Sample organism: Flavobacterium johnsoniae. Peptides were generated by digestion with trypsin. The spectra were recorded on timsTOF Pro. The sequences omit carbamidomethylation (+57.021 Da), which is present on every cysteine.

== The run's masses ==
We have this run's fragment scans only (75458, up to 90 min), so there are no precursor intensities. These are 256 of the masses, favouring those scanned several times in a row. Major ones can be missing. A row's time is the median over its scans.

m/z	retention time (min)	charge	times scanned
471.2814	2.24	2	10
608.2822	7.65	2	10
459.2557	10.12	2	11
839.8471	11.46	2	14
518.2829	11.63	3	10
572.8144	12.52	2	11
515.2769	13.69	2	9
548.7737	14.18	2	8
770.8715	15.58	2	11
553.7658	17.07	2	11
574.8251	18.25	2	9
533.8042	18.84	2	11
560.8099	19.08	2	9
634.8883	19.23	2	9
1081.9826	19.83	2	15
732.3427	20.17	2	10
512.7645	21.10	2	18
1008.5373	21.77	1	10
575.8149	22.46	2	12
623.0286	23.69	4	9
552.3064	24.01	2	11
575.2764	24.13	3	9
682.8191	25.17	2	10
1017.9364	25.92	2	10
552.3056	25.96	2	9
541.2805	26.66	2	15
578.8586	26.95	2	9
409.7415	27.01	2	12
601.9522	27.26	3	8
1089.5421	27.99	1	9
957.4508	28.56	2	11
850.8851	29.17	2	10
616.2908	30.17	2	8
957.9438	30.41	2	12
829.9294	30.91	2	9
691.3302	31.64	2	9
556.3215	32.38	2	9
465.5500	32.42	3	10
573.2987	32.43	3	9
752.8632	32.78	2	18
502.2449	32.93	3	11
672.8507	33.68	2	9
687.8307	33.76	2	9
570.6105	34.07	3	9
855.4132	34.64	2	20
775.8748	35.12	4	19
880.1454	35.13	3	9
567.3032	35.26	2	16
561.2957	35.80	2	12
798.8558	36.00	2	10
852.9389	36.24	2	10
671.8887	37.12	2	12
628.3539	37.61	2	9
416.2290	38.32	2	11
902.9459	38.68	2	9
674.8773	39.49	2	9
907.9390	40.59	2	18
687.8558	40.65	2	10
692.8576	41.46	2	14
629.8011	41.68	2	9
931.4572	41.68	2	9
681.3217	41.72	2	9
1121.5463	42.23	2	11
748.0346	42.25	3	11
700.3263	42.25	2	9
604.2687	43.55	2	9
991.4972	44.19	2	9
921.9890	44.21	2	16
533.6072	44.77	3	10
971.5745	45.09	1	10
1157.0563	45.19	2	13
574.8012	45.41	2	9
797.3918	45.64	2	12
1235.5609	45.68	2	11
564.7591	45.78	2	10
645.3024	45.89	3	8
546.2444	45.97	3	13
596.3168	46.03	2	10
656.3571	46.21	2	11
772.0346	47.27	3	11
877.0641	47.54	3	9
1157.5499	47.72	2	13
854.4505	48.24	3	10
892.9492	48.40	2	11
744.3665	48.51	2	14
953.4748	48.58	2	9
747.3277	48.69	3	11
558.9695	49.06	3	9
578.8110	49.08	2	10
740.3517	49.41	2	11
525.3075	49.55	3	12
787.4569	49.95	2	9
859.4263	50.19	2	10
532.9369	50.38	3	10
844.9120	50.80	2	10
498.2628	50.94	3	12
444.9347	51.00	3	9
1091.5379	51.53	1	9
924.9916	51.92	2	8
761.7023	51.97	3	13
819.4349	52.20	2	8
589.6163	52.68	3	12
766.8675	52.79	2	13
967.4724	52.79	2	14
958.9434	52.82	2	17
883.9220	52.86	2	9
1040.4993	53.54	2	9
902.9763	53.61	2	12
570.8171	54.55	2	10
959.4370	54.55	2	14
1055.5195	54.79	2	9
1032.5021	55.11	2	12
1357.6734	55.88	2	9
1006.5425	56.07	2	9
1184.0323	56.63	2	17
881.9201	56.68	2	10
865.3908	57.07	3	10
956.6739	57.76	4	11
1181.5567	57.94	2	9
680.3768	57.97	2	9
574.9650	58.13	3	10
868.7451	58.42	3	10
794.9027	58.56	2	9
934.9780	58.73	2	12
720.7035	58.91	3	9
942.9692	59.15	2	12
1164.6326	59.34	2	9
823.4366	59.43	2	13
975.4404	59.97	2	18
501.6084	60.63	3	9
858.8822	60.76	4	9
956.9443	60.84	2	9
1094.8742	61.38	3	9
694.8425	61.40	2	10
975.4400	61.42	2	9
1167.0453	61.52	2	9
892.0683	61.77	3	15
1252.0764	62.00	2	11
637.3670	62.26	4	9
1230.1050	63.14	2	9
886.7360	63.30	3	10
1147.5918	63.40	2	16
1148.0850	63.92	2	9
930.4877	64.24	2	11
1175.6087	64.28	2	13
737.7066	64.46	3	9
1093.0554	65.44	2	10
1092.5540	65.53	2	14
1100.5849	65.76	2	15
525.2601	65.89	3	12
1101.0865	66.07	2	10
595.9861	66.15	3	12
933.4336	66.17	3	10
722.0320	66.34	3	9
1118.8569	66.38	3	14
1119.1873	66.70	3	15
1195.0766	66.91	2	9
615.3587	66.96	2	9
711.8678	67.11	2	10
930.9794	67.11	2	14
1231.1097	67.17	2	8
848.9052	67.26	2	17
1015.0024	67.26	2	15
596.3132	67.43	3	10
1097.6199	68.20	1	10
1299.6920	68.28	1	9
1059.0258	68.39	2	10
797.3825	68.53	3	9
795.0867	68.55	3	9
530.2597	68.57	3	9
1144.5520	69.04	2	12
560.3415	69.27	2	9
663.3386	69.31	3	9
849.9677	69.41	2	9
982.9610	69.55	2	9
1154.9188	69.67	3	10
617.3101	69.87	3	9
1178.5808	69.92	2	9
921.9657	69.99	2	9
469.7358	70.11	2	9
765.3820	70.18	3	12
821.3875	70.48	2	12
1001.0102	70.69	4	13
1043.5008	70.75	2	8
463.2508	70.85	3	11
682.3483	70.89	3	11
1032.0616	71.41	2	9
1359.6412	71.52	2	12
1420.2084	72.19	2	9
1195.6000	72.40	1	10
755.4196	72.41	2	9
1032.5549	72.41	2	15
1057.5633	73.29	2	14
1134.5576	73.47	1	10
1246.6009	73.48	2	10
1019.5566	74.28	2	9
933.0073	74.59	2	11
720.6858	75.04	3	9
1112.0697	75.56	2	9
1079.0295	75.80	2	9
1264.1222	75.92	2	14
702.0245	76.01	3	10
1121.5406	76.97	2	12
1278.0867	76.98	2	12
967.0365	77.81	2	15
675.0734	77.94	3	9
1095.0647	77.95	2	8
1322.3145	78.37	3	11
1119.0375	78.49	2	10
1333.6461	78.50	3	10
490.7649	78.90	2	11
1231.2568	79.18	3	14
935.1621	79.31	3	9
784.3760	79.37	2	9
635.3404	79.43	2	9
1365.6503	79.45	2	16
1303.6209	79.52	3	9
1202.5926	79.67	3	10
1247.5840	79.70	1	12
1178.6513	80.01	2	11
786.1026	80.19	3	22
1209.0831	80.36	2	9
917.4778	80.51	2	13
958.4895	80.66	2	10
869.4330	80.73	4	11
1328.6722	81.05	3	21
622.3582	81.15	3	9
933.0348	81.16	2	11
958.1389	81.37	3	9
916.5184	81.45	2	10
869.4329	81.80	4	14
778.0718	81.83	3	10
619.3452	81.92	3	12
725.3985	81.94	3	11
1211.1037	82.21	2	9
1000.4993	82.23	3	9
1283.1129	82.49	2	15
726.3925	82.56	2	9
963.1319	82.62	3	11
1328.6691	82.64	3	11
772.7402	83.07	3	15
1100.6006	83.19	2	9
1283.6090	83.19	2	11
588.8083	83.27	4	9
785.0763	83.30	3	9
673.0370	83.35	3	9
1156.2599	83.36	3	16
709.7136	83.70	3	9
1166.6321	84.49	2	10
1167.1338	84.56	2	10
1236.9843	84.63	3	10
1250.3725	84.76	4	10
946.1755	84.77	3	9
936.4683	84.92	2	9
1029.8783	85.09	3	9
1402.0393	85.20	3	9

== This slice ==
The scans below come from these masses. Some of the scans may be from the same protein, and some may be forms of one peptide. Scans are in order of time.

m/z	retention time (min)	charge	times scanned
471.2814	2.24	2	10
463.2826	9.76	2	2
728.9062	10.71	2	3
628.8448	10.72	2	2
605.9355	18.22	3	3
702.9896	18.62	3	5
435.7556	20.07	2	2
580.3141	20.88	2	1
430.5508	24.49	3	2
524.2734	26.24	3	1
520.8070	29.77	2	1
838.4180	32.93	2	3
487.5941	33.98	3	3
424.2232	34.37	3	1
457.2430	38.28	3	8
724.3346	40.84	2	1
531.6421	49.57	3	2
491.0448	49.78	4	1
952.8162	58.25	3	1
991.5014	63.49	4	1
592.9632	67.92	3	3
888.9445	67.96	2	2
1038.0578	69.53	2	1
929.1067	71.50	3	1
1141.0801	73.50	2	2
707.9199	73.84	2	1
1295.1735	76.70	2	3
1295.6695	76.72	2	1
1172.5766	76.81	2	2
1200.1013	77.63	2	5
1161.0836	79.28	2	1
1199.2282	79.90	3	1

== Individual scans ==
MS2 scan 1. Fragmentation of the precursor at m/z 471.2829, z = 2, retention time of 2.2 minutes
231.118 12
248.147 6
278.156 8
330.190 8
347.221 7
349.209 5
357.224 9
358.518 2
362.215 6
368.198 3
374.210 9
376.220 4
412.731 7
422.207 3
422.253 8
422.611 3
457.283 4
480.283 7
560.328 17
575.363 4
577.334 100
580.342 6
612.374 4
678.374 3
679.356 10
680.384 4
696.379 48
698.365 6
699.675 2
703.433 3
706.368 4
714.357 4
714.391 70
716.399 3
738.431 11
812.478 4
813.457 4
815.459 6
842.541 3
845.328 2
Peak labels:
ion	m/z
y4	480.283
y5 +P	577.334
y6 +H	714.391
b5	575.363
b6 +Y	738.431
b3-H2O	347.221
int(PLY)	374.210
Leading candidate: VKHPLYGK
Confidence: high

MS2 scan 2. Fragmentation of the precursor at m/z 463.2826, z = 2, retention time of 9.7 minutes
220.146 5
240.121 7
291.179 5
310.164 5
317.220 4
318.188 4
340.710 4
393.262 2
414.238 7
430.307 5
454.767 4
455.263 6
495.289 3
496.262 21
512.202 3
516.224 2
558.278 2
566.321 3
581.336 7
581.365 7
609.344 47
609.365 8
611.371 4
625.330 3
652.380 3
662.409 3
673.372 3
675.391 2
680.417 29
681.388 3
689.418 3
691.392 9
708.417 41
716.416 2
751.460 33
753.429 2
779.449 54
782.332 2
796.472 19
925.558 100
Peak labels:
ion	m/z
y3 +VAK	317.220
y4 +I	430.307
b5	496.262
b6 +I	609.344
b7 +V	708.417
b8 +A	779.449
y6-NH3	581.365
b3-H2O	310.164
b5-NH3^2+	240.121
b7-NH3	691.392
a7	680.417
a8	751.460
precursor-NH3^2+	454.767
precursor	925.558
Leading candidate: GNRPAIVAK
Confidence: high

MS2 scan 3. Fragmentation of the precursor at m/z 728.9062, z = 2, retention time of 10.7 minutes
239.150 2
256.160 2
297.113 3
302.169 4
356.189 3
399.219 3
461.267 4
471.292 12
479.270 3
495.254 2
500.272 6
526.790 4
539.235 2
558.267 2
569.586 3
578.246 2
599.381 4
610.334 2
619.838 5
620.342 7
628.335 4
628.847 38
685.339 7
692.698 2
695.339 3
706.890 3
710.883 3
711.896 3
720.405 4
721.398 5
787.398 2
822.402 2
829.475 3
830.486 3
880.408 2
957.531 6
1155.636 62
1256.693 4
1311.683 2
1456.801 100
Peak labels:
ion	m/z
y4	471.292
y5 +K	599.381
y7 +TE	829.475
y8 +Q	957.531
y8^2+	479.270
y10 +PT	1155.636
y11 +T	1256.693
y11^2+	628.847
b3 +TVT	302.169
b4 +P	399.219
b5 +T	500.272
b6 +Q	628.335
y11-H2O^2+	619.838
y11-NH3^2+	620.342
precursor	1456.801
Leading candidate: TVTPTQTEKPVQK
Confidence: high

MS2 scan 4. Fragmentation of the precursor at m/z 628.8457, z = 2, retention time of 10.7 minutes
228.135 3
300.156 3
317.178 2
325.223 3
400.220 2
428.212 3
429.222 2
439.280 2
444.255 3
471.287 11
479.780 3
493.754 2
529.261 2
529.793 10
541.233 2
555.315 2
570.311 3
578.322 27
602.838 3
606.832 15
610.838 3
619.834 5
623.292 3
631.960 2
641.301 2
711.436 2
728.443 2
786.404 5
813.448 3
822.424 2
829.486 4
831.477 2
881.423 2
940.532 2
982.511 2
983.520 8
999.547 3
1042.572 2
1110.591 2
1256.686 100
Compared with scan 3, this peptide measures about 200.12 Da lighter. The peaks in common include scan 3's y4 and y7. Moved by the same mass: that scan's b5 to 300.156 (b3 here), b6 to 428.212 (b4 here).
Peak labels:
ion	m/z
y4	471.287
y6 +EK	728.443
y7 +T	829.486
y9^2+ +TQ	529.793
y10^2+ +P	578.322
b3 +TPT	300.156
b4 +Q	428.212
b5 +T	529.261
b7 +EK	786.404
b9 +PV	982.511
b10 +Q	1110.591
a4	400.220
precursor-H2O^2+	619.834
precursor	1256.686
int(KPV)	325.223
Leading candidate: TPTQTEKPVQK
Confidence: high

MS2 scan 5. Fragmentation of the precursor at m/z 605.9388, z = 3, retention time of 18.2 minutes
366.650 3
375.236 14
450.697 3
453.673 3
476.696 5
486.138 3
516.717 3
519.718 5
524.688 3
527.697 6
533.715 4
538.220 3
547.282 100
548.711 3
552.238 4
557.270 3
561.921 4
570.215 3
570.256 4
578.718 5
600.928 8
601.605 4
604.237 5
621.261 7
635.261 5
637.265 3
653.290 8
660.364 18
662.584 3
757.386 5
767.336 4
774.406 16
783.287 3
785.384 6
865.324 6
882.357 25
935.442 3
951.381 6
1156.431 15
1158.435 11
Peak labels:
ion	m/z
y3 +TVR	375.236
y5 +GD	547.282
y6 +I	660.364
y7 +N	774.406
b5	552.238
b6 +T	653.290
b7 +N	767.336
b8 +D	882.357
b10 +CN	1156.431
b10^2+	578.718
b11^2+ +I	635.261
y7-NH3	757.386
y9-NH3^2+	516.717
b8-NH3	865.324
b10-NH3^2+	570.215
Leading candidate: VAHDETNDCNIGDTVR
Confidence: high

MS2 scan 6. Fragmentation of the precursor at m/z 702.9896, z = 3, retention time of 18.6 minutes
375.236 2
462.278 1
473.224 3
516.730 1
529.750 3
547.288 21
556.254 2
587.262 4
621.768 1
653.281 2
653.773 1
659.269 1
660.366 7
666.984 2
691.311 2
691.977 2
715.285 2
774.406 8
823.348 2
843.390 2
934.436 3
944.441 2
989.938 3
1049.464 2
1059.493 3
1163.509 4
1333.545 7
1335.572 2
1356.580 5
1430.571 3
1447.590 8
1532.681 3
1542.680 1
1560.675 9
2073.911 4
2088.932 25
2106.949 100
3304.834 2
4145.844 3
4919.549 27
Against scan 5, this peptide measures about 291.15 Da heavier. Shared peaks include scan 5's y3, y5, y6 and y7. Moved by the same mass: that scan's b5 to 843.390 (b7 here), b6 to 944.441 (b8 here), b10 to 1447.590 (b12 here).
Peak labels:
ion	m/z
y3 +TVR	375.236
y5 +GD	547.288
y6 +I	660.366
y7 +N	774.406
y8 +C	934.436
y9 +D	1049.464
y10 +N	1163.509
y14^2+	823.348
y17^2+ +YVA	989.938
b4	462.278
b7 +HDE	843.390
b8 +T	944.441
b9^2+ +N	529.750
b10^2+ +D	587.262
b11 +C	1333.545
b12 +N	1447.590
b13 +I	1560.675
y9-NH3^2+	516.730
b12-NH3	1430.571
b12-H2O^2+	715.285
b13-H2O	1542.680
a13	1532.681
precursor	2106.949
Leading candidate: KYVAHDETNDCNIGDTVR
Confidence: high

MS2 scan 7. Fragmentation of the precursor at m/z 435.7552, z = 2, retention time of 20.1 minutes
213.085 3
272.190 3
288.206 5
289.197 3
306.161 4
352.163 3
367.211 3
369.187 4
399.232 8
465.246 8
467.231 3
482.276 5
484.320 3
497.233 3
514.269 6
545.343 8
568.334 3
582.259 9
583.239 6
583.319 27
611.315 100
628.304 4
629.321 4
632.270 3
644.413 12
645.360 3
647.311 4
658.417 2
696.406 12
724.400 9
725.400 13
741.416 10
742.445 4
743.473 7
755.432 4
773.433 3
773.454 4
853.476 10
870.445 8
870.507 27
Peak labels:
ion	m/z
y5	658.417
y6 +D	773.454
b2 +PD	213.085
b3 +R	369.187
b4 +L	482.276
b5 +E	611.315
b5^2+	306.161
b6 +I	724.400
y4-H2O	484.320
y6-H2O	755.432
b3-NH3	352.163
b4-NH3	465.246
a5	583.319
a6	696.406
precursor	870.507
int(RLE)	399.232
Leading candidate: PDRLEIK
Confidence: high

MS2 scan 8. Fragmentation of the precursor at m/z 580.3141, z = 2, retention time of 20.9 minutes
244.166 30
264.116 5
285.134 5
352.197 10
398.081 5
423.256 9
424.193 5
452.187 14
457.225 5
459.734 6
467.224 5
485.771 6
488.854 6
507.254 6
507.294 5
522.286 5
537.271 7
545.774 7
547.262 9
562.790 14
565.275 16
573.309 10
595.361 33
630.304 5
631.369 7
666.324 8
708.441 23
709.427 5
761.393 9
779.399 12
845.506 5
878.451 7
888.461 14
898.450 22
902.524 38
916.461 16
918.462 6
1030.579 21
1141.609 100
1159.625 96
Peak labels:
ion	m/z
y2 +PK	244.166
y5 +TLH	595.361
y6 +I	708.441
y7 +H	845.506
y7^2+	423.256
y8 +G	902.524
y9 +Q	1030.579
b4	452.187
b5 +I	565.275
b6 +T	666.324
b7 +L	779.399
b8 +H	916.461
b9^2+ +P	507.254
b5-H2O	547.262
b7-H2O	761.393
b8-H2O	898.450
a4	424.193
precursor	1159.625
int(HIT)	352.197
Leading candidate: EQGHITLHPK
Confidence: high

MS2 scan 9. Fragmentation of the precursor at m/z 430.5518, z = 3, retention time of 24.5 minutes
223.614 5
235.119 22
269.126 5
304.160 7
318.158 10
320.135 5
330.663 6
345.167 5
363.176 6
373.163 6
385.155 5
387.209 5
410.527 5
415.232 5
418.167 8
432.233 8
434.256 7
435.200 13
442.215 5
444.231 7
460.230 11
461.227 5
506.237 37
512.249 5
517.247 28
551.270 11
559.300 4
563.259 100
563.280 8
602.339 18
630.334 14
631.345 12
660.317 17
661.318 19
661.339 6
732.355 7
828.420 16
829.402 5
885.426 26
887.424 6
Peak labels:
ion	m/z
y2 +ER	304.160
y3 +M	435.200
y4 +A	506.237
y5 +G	563.259
y6 +P	660.317
y6^2+	330.663
y8 +PA	828.420
y9 +G	885.426
b6	559.300
b7 +A	630.334
y11-H2O^2+	551.270
b4-H2O	387.209
b5-H2O	444.231
a7	602.339
int(PH)	235.119
int(HGPA)	363.176
int(PHGPA)	460.230
Leading candidate: GIPHGPAPGAMER
Confidence: high

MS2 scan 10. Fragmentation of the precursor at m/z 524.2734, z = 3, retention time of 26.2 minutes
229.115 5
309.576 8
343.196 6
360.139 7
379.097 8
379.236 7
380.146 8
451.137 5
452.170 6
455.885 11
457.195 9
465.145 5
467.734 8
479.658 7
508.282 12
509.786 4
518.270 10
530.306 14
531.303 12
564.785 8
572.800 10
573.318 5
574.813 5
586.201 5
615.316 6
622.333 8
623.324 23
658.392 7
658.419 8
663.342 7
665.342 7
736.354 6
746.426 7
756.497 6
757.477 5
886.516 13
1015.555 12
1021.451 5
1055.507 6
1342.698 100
Peak labels:
ion	m/z
y4	530.306
y5 +K	658.392
y6 +V	757.477
y6^2+	379.236
y7 +E	886.516
y8 +E	1015.555
y8^2+	508.282
y9^2+ +E	572.800
y10^2+ +T	623.324
y11 +P	1342.698
b2 +VE	229.115
y11-NH3^2+	663.342
precursor-H2O^3+	518.270
int(TEE)	360.139
int(EPTE)	457.195
Leading candidate: VEPTEEEVKNQIR
Confidence: high

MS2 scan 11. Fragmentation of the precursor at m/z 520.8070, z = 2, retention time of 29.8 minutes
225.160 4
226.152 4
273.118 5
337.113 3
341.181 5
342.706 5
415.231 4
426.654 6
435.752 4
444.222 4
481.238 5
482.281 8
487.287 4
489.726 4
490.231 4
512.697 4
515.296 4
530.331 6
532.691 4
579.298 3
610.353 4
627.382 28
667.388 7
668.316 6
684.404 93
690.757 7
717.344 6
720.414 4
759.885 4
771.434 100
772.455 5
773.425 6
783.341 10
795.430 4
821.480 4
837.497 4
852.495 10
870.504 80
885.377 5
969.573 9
Peak labels:
ion	m/z
y5	530.331
y6 +P	627.382
y7 +G	684.404
y7^2+	342.706
y8 +S	771.434
y9 +V	870.504
y9^2+	435.752
y10 +V	969.573
b7	610.353
y9-H2O	852.495
int(VSGP)	341.181
Leading candidate: AVVSGPVQVGK
Confidence: high

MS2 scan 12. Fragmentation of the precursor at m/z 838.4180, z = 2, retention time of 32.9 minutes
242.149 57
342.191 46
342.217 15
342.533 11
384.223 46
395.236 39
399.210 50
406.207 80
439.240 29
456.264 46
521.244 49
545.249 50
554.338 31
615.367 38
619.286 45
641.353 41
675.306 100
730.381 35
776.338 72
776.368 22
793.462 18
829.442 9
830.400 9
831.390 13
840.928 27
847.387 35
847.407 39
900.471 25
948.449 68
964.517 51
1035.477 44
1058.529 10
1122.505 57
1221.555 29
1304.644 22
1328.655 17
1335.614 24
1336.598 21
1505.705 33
Peak labels:
ion	m/z
y4	406.207
y7 +GPN[Deamidated]	675.306
y8 +T	776.338
y9 +A	847.387
y10 +T	948.449
y11 +S	1035.477
y12 +S	1122.505
y13 +V	1221.555
y14 +N	1335.614
b3 +IAG	242.149
b6 +VNV	554.338
b7 +S	641.353
b9 +ST	829.442
b10 +A	900.471
b12 +TG	1058.529
Leading candidate: IAGVNVSSTATGPN[Deamidated]GSSR
Confidence: high

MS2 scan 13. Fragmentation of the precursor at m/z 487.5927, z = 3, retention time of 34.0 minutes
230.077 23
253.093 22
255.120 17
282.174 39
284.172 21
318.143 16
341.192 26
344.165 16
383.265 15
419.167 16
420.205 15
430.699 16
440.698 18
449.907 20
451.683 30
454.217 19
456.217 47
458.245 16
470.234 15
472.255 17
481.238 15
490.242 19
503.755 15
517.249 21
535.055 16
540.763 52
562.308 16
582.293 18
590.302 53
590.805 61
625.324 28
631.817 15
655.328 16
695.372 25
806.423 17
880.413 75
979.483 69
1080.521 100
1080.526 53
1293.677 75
Peak labels:
ion	m/z
y3 +HGK	341.192
y4 +D	456.217
y8	880.413
y9 +V	979.483
y9^2+	490.242
y10 +T	1080.526
y10^2+	540.763
y11^2+ +V	590.302
y13^2+ +PI	695.372
y9-H2O^2+	481.238
y11^2+ 13C	590.805
Leading candidate: APIVTVMGHVDHGK
Confidence: high

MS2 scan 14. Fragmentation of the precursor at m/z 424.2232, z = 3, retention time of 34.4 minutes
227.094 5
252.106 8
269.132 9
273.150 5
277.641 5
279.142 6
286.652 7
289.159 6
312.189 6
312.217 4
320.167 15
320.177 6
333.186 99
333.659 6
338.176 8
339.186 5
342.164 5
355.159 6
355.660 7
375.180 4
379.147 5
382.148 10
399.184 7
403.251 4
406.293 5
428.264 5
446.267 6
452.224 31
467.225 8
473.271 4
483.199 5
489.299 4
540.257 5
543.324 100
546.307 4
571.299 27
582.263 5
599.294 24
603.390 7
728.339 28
Peak labels:
ion	m/z
y3 +TGR	333.186
y4 +I	446.267
y5 +P	543.324
b3 +SIH	338.176
b4 +N	452.224
b5 +F	599.294
b6 +E	728.339
y4-H2O	428.264
b3-H2O	320.167
b5-NH3	582.263
b6-H2O^2+	355.660
b10-NH3^2+	540.257
a5	571.299
int(HN)	252.106
int(PIT)	312.189
Leading candidate: SIHNFEPITGR
Confidence: high

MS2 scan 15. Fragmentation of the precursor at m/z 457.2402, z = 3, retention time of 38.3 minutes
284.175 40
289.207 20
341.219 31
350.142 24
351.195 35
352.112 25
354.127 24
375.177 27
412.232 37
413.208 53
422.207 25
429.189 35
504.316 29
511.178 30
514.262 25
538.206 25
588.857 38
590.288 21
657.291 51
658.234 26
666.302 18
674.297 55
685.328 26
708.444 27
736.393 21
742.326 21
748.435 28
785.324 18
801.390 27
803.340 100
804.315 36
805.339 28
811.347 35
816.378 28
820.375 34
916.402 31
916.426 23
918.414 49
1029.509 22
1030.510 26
Peak labels:
ion	m/z
y2 +HK	284.175
y3 +E	413.208
y4 +T	514.262
y5 +C	674.297
y6 +E	803.340
y7 +L	916.426
y8 +I	1029.509
b3 +IQV	341.219
y6-H2O	785.324
y8 13C	1030.510
Leading candidate: IQVILECTEHK
Confidence: high

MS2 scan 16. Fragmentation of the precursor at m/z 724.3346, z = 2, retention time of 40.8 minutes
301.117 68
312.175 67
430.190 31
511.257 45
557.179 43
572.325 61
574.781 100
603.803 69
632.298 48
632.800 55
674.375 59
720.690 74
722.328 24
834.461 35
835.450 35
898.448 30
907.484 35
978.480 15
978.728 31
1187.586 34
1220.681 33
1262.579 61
Peak labels:
ion	m/z
y2 +HR	312.175
y4 +FI	572.325
y10	1262.579
b3 +NAD	301.117
Leading candidate: NADADEM[Oxidation]LFIHR
Confidence: fairly high

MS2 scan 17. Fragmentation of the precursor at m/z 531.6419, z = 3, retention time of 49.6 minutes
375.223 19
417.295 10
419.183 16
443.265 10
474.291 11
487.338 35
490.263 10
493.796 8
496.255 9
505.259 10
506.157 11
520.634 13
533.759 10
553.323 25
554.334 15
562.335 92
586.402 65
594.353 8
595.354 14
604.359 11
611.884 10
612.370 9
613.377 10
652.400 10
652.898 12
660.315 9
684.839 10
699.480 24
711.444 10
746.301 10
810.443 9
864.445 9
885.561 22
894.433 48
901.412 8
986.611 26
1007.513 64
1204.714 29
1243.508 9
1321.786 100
Peak labels:
ion	m/z
y4	487.338
y5 +V	586.402
y6 +L	699.480
y8 +GE	885.561
y9 +T	986.611
y9^2+	493.796
y10^2+ +H	562.335
y12 +VV	1321.786
y13^3+ +V	474.291
b9	894.433
b10 +L	1007.513
y10-H2O^2+	553.323
y11-H2O	1204.714
y12-H2O^2+	652.400
y12-NH3^2+	652.898
Leading candidate: DGVVVHTGELVALKR
Confidence: high

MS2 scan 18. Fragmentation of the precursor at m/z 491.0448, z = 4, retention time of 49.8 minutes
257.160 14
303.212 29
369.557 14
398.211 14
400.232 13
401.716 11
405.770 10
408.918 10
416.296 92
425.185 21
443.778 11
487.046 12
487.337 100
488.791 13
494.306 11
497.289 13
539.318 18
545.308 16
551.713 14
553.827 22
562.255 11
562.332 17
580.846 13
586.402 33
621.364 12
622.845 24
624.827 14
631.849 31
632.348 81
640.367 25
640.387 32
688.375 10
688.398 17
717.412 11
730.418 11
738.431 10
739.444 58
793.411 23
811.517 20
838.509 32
Compared with scan 17, the neutral mass is about 368.25 Da heavier. Shared peaks include that scan's y4, y5 and y10^2+.
Peak labels:
ion	m/z
y2 +KR	303.212
y3 +L	416.296
y4 +A	487.337
y5 +V	586.402
y10^2+	562.332
y17^3+	621.364
b6	640.387
b7 +V	739.444
b8 +V	838.509
b12^2+	631.849
b13^2+ +L	688.398
y7-NH3	811.517
y7-H2O^2+	405.770
y10-NH3^2+	553.827
b12-H2O^2+	622.845
Leading candidate: VIRDGVVVHTGELVALKR
Confidence: high

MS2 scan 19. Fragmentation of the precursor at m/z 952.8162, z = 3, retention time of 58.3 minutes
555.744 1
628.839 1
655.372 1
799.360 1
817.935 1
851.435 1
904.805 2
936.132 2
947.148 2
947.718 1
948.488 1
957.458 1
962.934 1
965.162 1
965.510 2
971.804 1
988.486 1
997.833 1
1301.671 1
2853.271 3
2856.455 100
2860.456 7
Peak labels:
ion	m/z
y16^2+	851.435
b6	655.372
b13^2+	628.839
b16^2+ +QHI	817.935
precursor-NH3^3+	947.148
precursor	2856.455
Leading candidate: KENVIAGESGGITQHIGAYGVTLDNGQK
Confidence: low

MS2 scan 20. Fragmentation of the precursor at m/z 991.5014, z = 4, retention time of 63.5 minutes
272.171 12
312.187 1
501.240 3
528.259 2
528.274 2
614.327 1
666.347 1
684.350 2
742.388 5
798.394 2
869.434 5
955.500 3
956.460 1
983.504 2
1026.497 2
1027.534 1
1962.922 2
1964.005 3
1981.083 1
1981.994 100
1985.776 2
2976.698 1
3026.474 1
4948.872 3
Peak labels:
ion	m/z
b17	1981.994
b17-H2O	1964.005
Leading candidate: GYDNPIYKSAVYPFRPINPPYIPKDYNGIGSYQR
Confidence: low

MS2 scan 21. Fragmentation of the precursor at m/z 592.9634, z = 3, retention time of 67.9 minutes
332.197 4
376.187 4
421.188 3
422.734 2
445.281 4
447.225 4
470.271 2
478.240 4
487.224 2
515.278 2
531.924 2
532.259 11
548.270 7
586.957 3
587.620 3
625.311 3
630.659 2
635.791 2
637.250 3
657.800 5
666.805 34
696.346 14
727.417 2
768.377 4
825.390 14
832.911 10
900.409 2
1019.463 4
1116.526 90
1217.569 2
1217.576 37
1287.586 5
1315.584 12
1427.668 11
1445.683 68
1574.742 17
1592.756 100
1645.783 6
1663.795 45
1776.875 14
Peak labels:
ion	m/z
y4	478.240
y5 +F	625.311
y6 +A	696.346
y7 +E	825.390
y9 +GH	1019.463
y10 +P	1116.526
y11 +T	1217.576
y12^2+ +D	666.805
y13 +L	1445.683
y14 +F	1592.756
y15 +A	1663.795
b3 +IAF	332.197
b4 +L	445.281
y12-NH3	1315.584
y12-H2O^2+	657.800
y13-H2O	1427.668
y14-H2O	1574.742
y15-H2O	1645.783
b10-H2O^2+	532.259
precursor-H2O^3+	586.957
precursor	1776.875
int(FLD)	376.187
int(AFLD)	447.225
Leading candidate: IAFLDTPGHEAFTAMR
Confidence: high

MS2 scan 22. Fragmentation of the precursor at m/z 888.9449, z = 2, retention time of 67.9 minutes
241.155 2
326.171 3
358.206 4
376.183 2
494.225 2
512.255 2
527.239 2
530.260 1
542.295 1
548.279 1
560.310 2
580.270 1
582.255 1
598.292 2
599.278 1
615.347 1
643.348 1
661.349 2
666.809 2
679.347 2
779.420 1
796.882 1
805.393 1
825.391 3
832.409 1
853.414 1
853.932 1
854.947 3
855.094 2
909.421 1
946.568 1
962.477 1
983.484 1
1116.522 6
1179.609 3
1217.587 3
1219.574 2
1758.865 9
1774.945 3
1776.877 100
The same neutral mass as scan 21, at another charge and at about the same time. The peaks in common include scan 21's y7, y10, y11 and y12^2+.
Peak labels:
ion	m/z
y7	825.391
y10 +PGH	1116.522
y11 +T	1217.587
y12^2+ +D	666.809
y14^2+ +FL	796.882
y15^2+ +A	832.409
b5	560.310
b6 +T	661.349
b5-H2O	542.295
b6-H2O	643.348
precursor	1776.877
Leading candidate: IAFLDTPGHEAFTAMR
Confidence: fairly high

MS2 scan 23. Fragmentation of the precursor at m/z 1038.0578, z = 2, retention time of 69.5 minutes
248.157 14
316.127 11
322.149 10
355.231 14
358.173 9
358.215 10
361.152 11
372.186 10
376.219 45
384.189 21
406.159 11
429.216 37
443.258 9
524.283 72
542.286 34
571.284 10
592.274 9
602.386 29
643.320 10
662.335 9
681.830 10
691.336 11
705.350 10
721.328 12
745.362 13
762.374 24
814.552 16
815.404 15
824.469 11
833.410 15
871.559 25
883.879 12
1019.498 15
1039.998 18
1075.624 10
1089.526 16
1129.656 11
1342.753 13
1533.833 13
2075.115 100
Peak labels:
ion	m/z
y2 +TK	248.157
y3 +Q	376.219
y5 +LI	602.386
y7 +VI	814.552
y8 +G	871.559
y15	1533.833
b5	358.173
b6 +A	429.216
b7 +L	542.286
b8 +Y	705.350
b9 +G	762.374
b10 +A	833.410
b13 +NAA	1089.526
y3-H2O	358.215
b7-H2O	524.283
b10-H2O	815.404
precursor	2075.115
int(LIQ)	355.231
Leading candidate: GGTAAALYGANAAN[Deamidated]GVILIQTK
Confidence: fairly high

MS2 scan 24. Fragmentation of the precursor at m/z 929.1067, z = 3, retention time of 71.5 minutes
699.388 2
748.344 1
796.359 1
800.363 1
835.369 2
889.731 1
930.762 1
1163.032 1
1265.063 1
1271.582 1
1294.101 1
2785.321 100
Peak labels:
ion	m/z
y19^2+	1163.032
y21^2+ +FD	1294.101
precursor	2785.321
Leading candidate: VVFDKGEDKVYGMNENFDYFQIK
Confidence: low

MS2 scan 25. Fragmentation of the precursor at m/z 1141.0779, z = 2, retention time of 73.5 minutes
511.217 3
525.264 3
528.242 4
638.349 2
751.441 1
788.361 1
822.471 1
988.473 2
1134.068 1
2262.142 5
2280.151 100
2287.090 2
Peak labels: none made
Leading candidate: no reliable match
A peptide near this m/z would explain some peaks: QGLNDPYTVENQVAIIYAGSK (2+), giving y5 525.264, b5 528.242, y6 638.349, b7 788.361, y8 822.471, b9 988.473

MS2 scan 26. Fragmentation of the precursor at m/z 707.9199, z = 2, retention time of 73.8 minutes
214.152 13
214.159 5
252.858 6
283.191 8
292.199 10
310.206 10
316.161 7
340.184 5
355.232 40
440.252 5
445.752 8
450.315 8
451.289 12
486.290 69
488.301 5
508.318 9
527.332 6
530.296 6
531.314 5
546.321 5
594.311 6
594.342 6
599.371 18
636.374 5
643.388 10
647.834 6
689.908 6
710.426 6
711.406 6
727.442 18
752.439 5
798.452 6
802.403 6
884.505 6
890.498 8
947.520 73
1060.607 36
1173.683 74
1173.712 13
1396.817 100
Peak labels:
ion	m/z
y4	486.290
y5 +L	599.371
y6 +Q	727.442
y7 +Y	890.498
y7^2+	445.752
y8 +G	947.520
y9 +L	1060.607
y10 +I	1173.683
b3 +QII	355.232
b4-H2O	450.315
b4-NH3	451.289
b5-NH3	508.318
b7-H2O	798.452
a2	214.152
int(PIE)	340.184
Leading candidate: QIILGYQLPIEK
Confidence: high

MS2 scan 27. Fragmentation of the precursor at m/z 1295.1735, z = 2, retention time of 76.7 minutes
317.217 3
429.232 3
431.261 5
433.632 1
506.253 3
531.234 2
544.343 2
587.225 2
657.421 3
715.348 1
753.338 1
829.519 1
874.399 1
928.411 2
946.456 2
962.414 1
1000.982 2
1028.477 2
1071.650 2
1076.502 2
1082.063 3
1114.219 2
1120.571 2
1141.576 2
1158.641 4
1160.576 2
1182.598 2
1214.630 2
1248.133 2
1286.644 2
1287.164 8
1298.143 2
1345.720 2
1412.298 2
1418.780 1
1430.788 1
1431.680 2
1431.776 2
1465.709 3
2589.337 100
Peak labels:
ion	m/z
y3 +LGK	317.217
y4 +N	431.261
y5 +L	544.343
y6 +L	657.421
y8 +TA	829.519
y12	1158.641
y15 +SNA	1430.788
b14	1431.680
b9-NH3	928.411
b10-H2O	1028.477
b11-H2O	1141.576
precursor-NH3^2+	1286.644
precursor	2589.337
Leading candidate: ATTNDIVETTISNASGANTALLNLGK
Confidence: fairly high

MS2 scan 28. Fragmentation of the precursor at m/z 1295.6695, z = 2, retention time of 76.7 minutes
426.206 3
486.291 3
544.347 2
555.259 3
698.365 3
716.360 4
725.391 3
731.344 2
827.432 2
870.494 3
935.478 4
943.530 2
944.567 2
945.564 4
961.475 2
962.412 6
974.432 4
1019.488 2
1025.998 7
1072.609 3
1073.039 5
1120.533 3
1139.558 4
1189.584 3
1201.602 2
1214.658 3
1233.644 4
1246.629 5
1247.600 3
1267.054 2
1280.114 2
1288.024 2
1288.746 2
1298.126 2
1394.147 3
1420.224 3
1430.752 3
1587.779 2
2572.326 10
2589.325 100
Peak labels:
ion	m/z
y5	544.347
y15	1430.752
b12	1246.629
precursor	2589.325
Leading candidate: ATTNDIVETTISNASGANTALLNLGK at M+1
Confidence: very low
Could also be: ATTN[Deamidated]DIVETTISNASGANTALLNLGK [very low]
A deamidated peptide is hard to tell from a heavier isotope of the unmodified one.

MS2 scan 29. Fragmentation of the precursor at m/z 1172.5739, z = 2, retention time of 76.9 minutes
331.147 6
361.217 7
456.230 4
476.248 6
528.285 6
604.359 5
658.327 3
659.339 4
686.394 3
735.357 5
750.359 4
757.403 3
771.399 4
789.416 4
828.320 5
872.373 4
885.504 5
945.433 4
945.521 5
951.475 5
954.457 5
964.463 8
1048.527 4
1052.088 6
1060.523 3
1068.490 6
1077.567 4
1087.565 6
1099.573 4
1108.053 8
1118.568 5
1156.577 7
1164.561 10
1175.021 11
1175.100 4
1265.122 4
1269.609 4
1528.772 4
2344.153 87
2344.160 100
Peak labels:
ion	m/z
y3 +SVR	361.217
y8	951.475
y13	1528.772
b6	658.327
y9-H2O	1048.527
b9-H2O	945.433
precursor	2344.153
Leading candidate: VMAQLDGTFLTTDTFENVSVR
Confidence: low

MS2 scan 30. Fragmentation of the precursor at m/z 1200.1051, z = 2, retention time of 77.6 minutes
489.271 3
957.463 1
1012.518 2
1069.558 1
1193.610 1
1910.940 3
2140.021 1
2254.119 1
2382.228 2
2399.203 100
Peak labels:
ion	m/z
y16	1910.940
y17^2+ +L	1012.518
b4	489.271
b18	2140.021
precursor	2399.203
Leading candidate: DFILPNELETYDEKGDFLIK
Confidence: low

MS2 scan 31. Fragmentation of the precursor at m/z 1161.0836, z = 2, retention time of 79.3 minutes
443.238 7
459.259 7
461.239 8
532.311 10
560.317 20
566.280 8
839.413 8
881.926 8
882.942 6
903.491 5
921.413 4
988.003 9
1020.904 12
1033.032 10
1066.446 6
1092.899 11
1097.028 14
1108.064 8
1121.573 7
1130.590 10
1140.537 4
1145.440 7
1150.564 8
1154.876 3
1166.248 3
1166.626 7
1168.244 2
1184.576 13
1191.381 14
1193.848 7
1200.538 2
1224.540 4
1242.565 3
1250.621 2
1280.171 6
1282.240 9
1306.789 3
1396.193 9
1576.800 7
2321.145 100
Peak labels: none made
Leading candidate: no peptide assigned

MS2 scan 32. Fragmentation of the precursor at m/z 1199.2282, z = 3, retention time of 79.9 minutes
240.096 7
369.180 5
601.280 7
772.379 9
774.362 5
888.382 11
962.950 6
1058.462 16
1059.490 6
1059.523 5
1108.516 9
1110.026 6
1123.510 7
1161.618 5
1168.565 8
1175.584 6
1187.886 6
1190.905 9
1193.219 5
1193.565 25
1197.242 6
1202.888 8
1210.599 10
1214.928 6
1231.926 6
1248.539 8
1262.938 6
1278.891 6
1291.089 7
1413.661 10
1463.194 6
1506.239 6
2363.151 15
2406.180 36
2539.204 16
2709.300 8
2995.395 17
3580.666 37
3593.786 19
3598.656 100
Peak labels:
ion	m/z
y7	888.382
y9 +GL	1058.462
y19^2+	1108.516
y20 +F	2363.151
b5	601.280
b20^2+	1168.565
b27	2995.395
precursor-H2O^3+	1193.219
precursor-NH3^3+	1193.565
Leading candidate: ETQELAVM[Oxidation]VDTFRPLMVTEEAMGLDDGQYYK
Confidence: low
Could also be: ETQELAVMVDTFRPLM[Oxidation]VTEEAMGLDDGQYYK [very low]
The doubt is over which residue is modified.

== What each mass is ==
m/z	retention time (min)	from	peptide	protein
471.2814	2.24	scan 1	VKHPLYGK	rpsQ
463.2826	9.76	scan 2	GNRPAIVAK	infB
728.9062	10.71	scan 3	TVTPTQTEKPVQK	infB
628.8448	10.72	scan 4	TPTQTEKPVQK	infB
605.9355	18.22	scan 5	VAHDETNDCNIGDTVR	rpsQ
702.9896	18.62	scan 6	KYVAHDETNDCNIGDTVR	rpsQ
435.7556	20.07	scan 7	PDRLEIK	rpmG
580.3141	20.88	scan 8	EQGHITLHPK	Homogentisate 1,2-dioxygenase (A5FM05)
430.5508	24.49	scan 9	GIPHGPAPGAMER	Homogentisate 1,2-dioxygenase (A5FM05)
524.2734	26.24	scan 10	VEPTEEEVKNQIR	infB
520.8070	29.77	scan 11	AVVSGPVQVGK	infB
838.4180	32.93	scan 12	IAGVNVSSTATGPN[Deamidated]GSSR	SusC-like TonB-dependent receptor (A5FM73)
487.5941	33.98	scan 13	APIVTVMGHVDHGK	infB
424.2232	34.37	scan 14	SIHNFEPITGR	Homogentisate 1,2-dioxygenase (A5FM05)
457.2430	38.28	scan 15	IQVILECTEHK	rpmG
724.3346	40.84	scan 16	NADADEM[Oxidation]LFIHR	Homogentisate 1,2-dioxygenase (A5FM05)
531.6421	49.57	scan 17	DGVVVHTGELVALKR	infB
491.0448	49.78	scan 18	VIRDGVVVHTGELVALKR	infB
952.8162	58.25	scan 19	KENVIAGESGGITQHIGAYGVTLDNGQK (uncertain)	infB, if the peptide is right
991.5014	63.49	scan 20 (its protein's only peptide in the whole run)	GYDNPIYKSAVYPFRPINPPYIPKDYNGIGSYQR (only a guess)	Beta-galactosidase (A0A1J7BNV8), if the peptide is right (rests on one peptide)
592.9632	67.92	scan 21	IAFLDTPGHEAFTAMR	infB
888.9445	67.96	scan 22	IAFLDTPGHEAFTAMR	infB
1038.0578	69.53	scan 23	GGTAAALYGANAAN[Deamidated]GVILIQTK	SusC-like TonB-dependent receptor (A5FM73)
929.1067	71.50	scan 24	VVFDKGEDKVYGMNENFDYFQIK (uncertain)	Hypothetical lipoprotein (A5F9Z8), if the peptide is right
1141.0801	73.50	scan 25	no label	-
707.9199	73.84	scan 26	QIILGYQLPIEK	SusC-like TonB-dependent receptor (A5FM73)
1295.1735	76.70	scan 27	ATTNDIVETTISNASGANTALLNLGK	SusC-like TonB-dependent receptor (A5FM73)
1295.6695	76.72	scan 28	ATTNDIVETTISNASGANTALLNLGK at M+1 (only a guess)	SusC-like TonB-dependent receptor (A5FM73), if the peptide is right
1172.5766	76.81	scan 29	VMAQLDGTFLTTDTFENVSVR (uncertain)	Hypothetical lipoprotein (A5F9Z8), if the peptide is right
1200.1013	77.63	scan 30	DFILPNELETYDEKGDFLIK (uncertain)	Homogentisate 1,2-dioxygenase (A5FM05), if the peptide is right
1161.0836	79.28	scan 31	no label	-
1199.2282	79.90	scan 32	ETQELAVM[Oxidation]VDTFRPLMVTEEAMGLDDGQYYK (uncertain)	Homogentisate 1,2-dioxygenase (A5FM05), if the peptide is right

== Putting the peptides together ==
- Scans 1, 5 and 6: 3 peptides of Small ribosomal subunit protein uS17 (rpsQ, A0A1M5L8M4). These scans cover residues 32-39 and 46-63 of its 86 residues.
- Scans 2, 3, 4, 10, 11, 13, 17, 18, 21 and 22: 9 peptides of Translation initiation factor IF-2 (infB, A5FJF9). These scans cover residues 107-117, 141-153, 311-332, 456-469, 506-521 and 896-913 of its 956 residues. Scan 19 may belong here too.
- Scans 7 and 15: 2 peptides of Large ribosomal subunit protein bL33 (rpmG, A5F9Z0). These scans cover residues 8-18 and 38-44 of its 60 residues.
- Scans 8, 9, 14 and 16: 4 peptides of Homogentisate 1,2-dioxygenase (Fjoh_0728, A5FM05). These scans cover residues 118-129, 251-261 and 323-345 of its 385 residues. Scans 30 and 32 may belong here too.
- Scans 12, 23, 26 and 27: 4 peptides of SusC-like TonB-dependent receptor (Fjoh_0665, A5FM73). These scans cover residues 162-179, 246-267, 748-773 and 978-989 of its 1051 residues. Scan 28 may belong here too.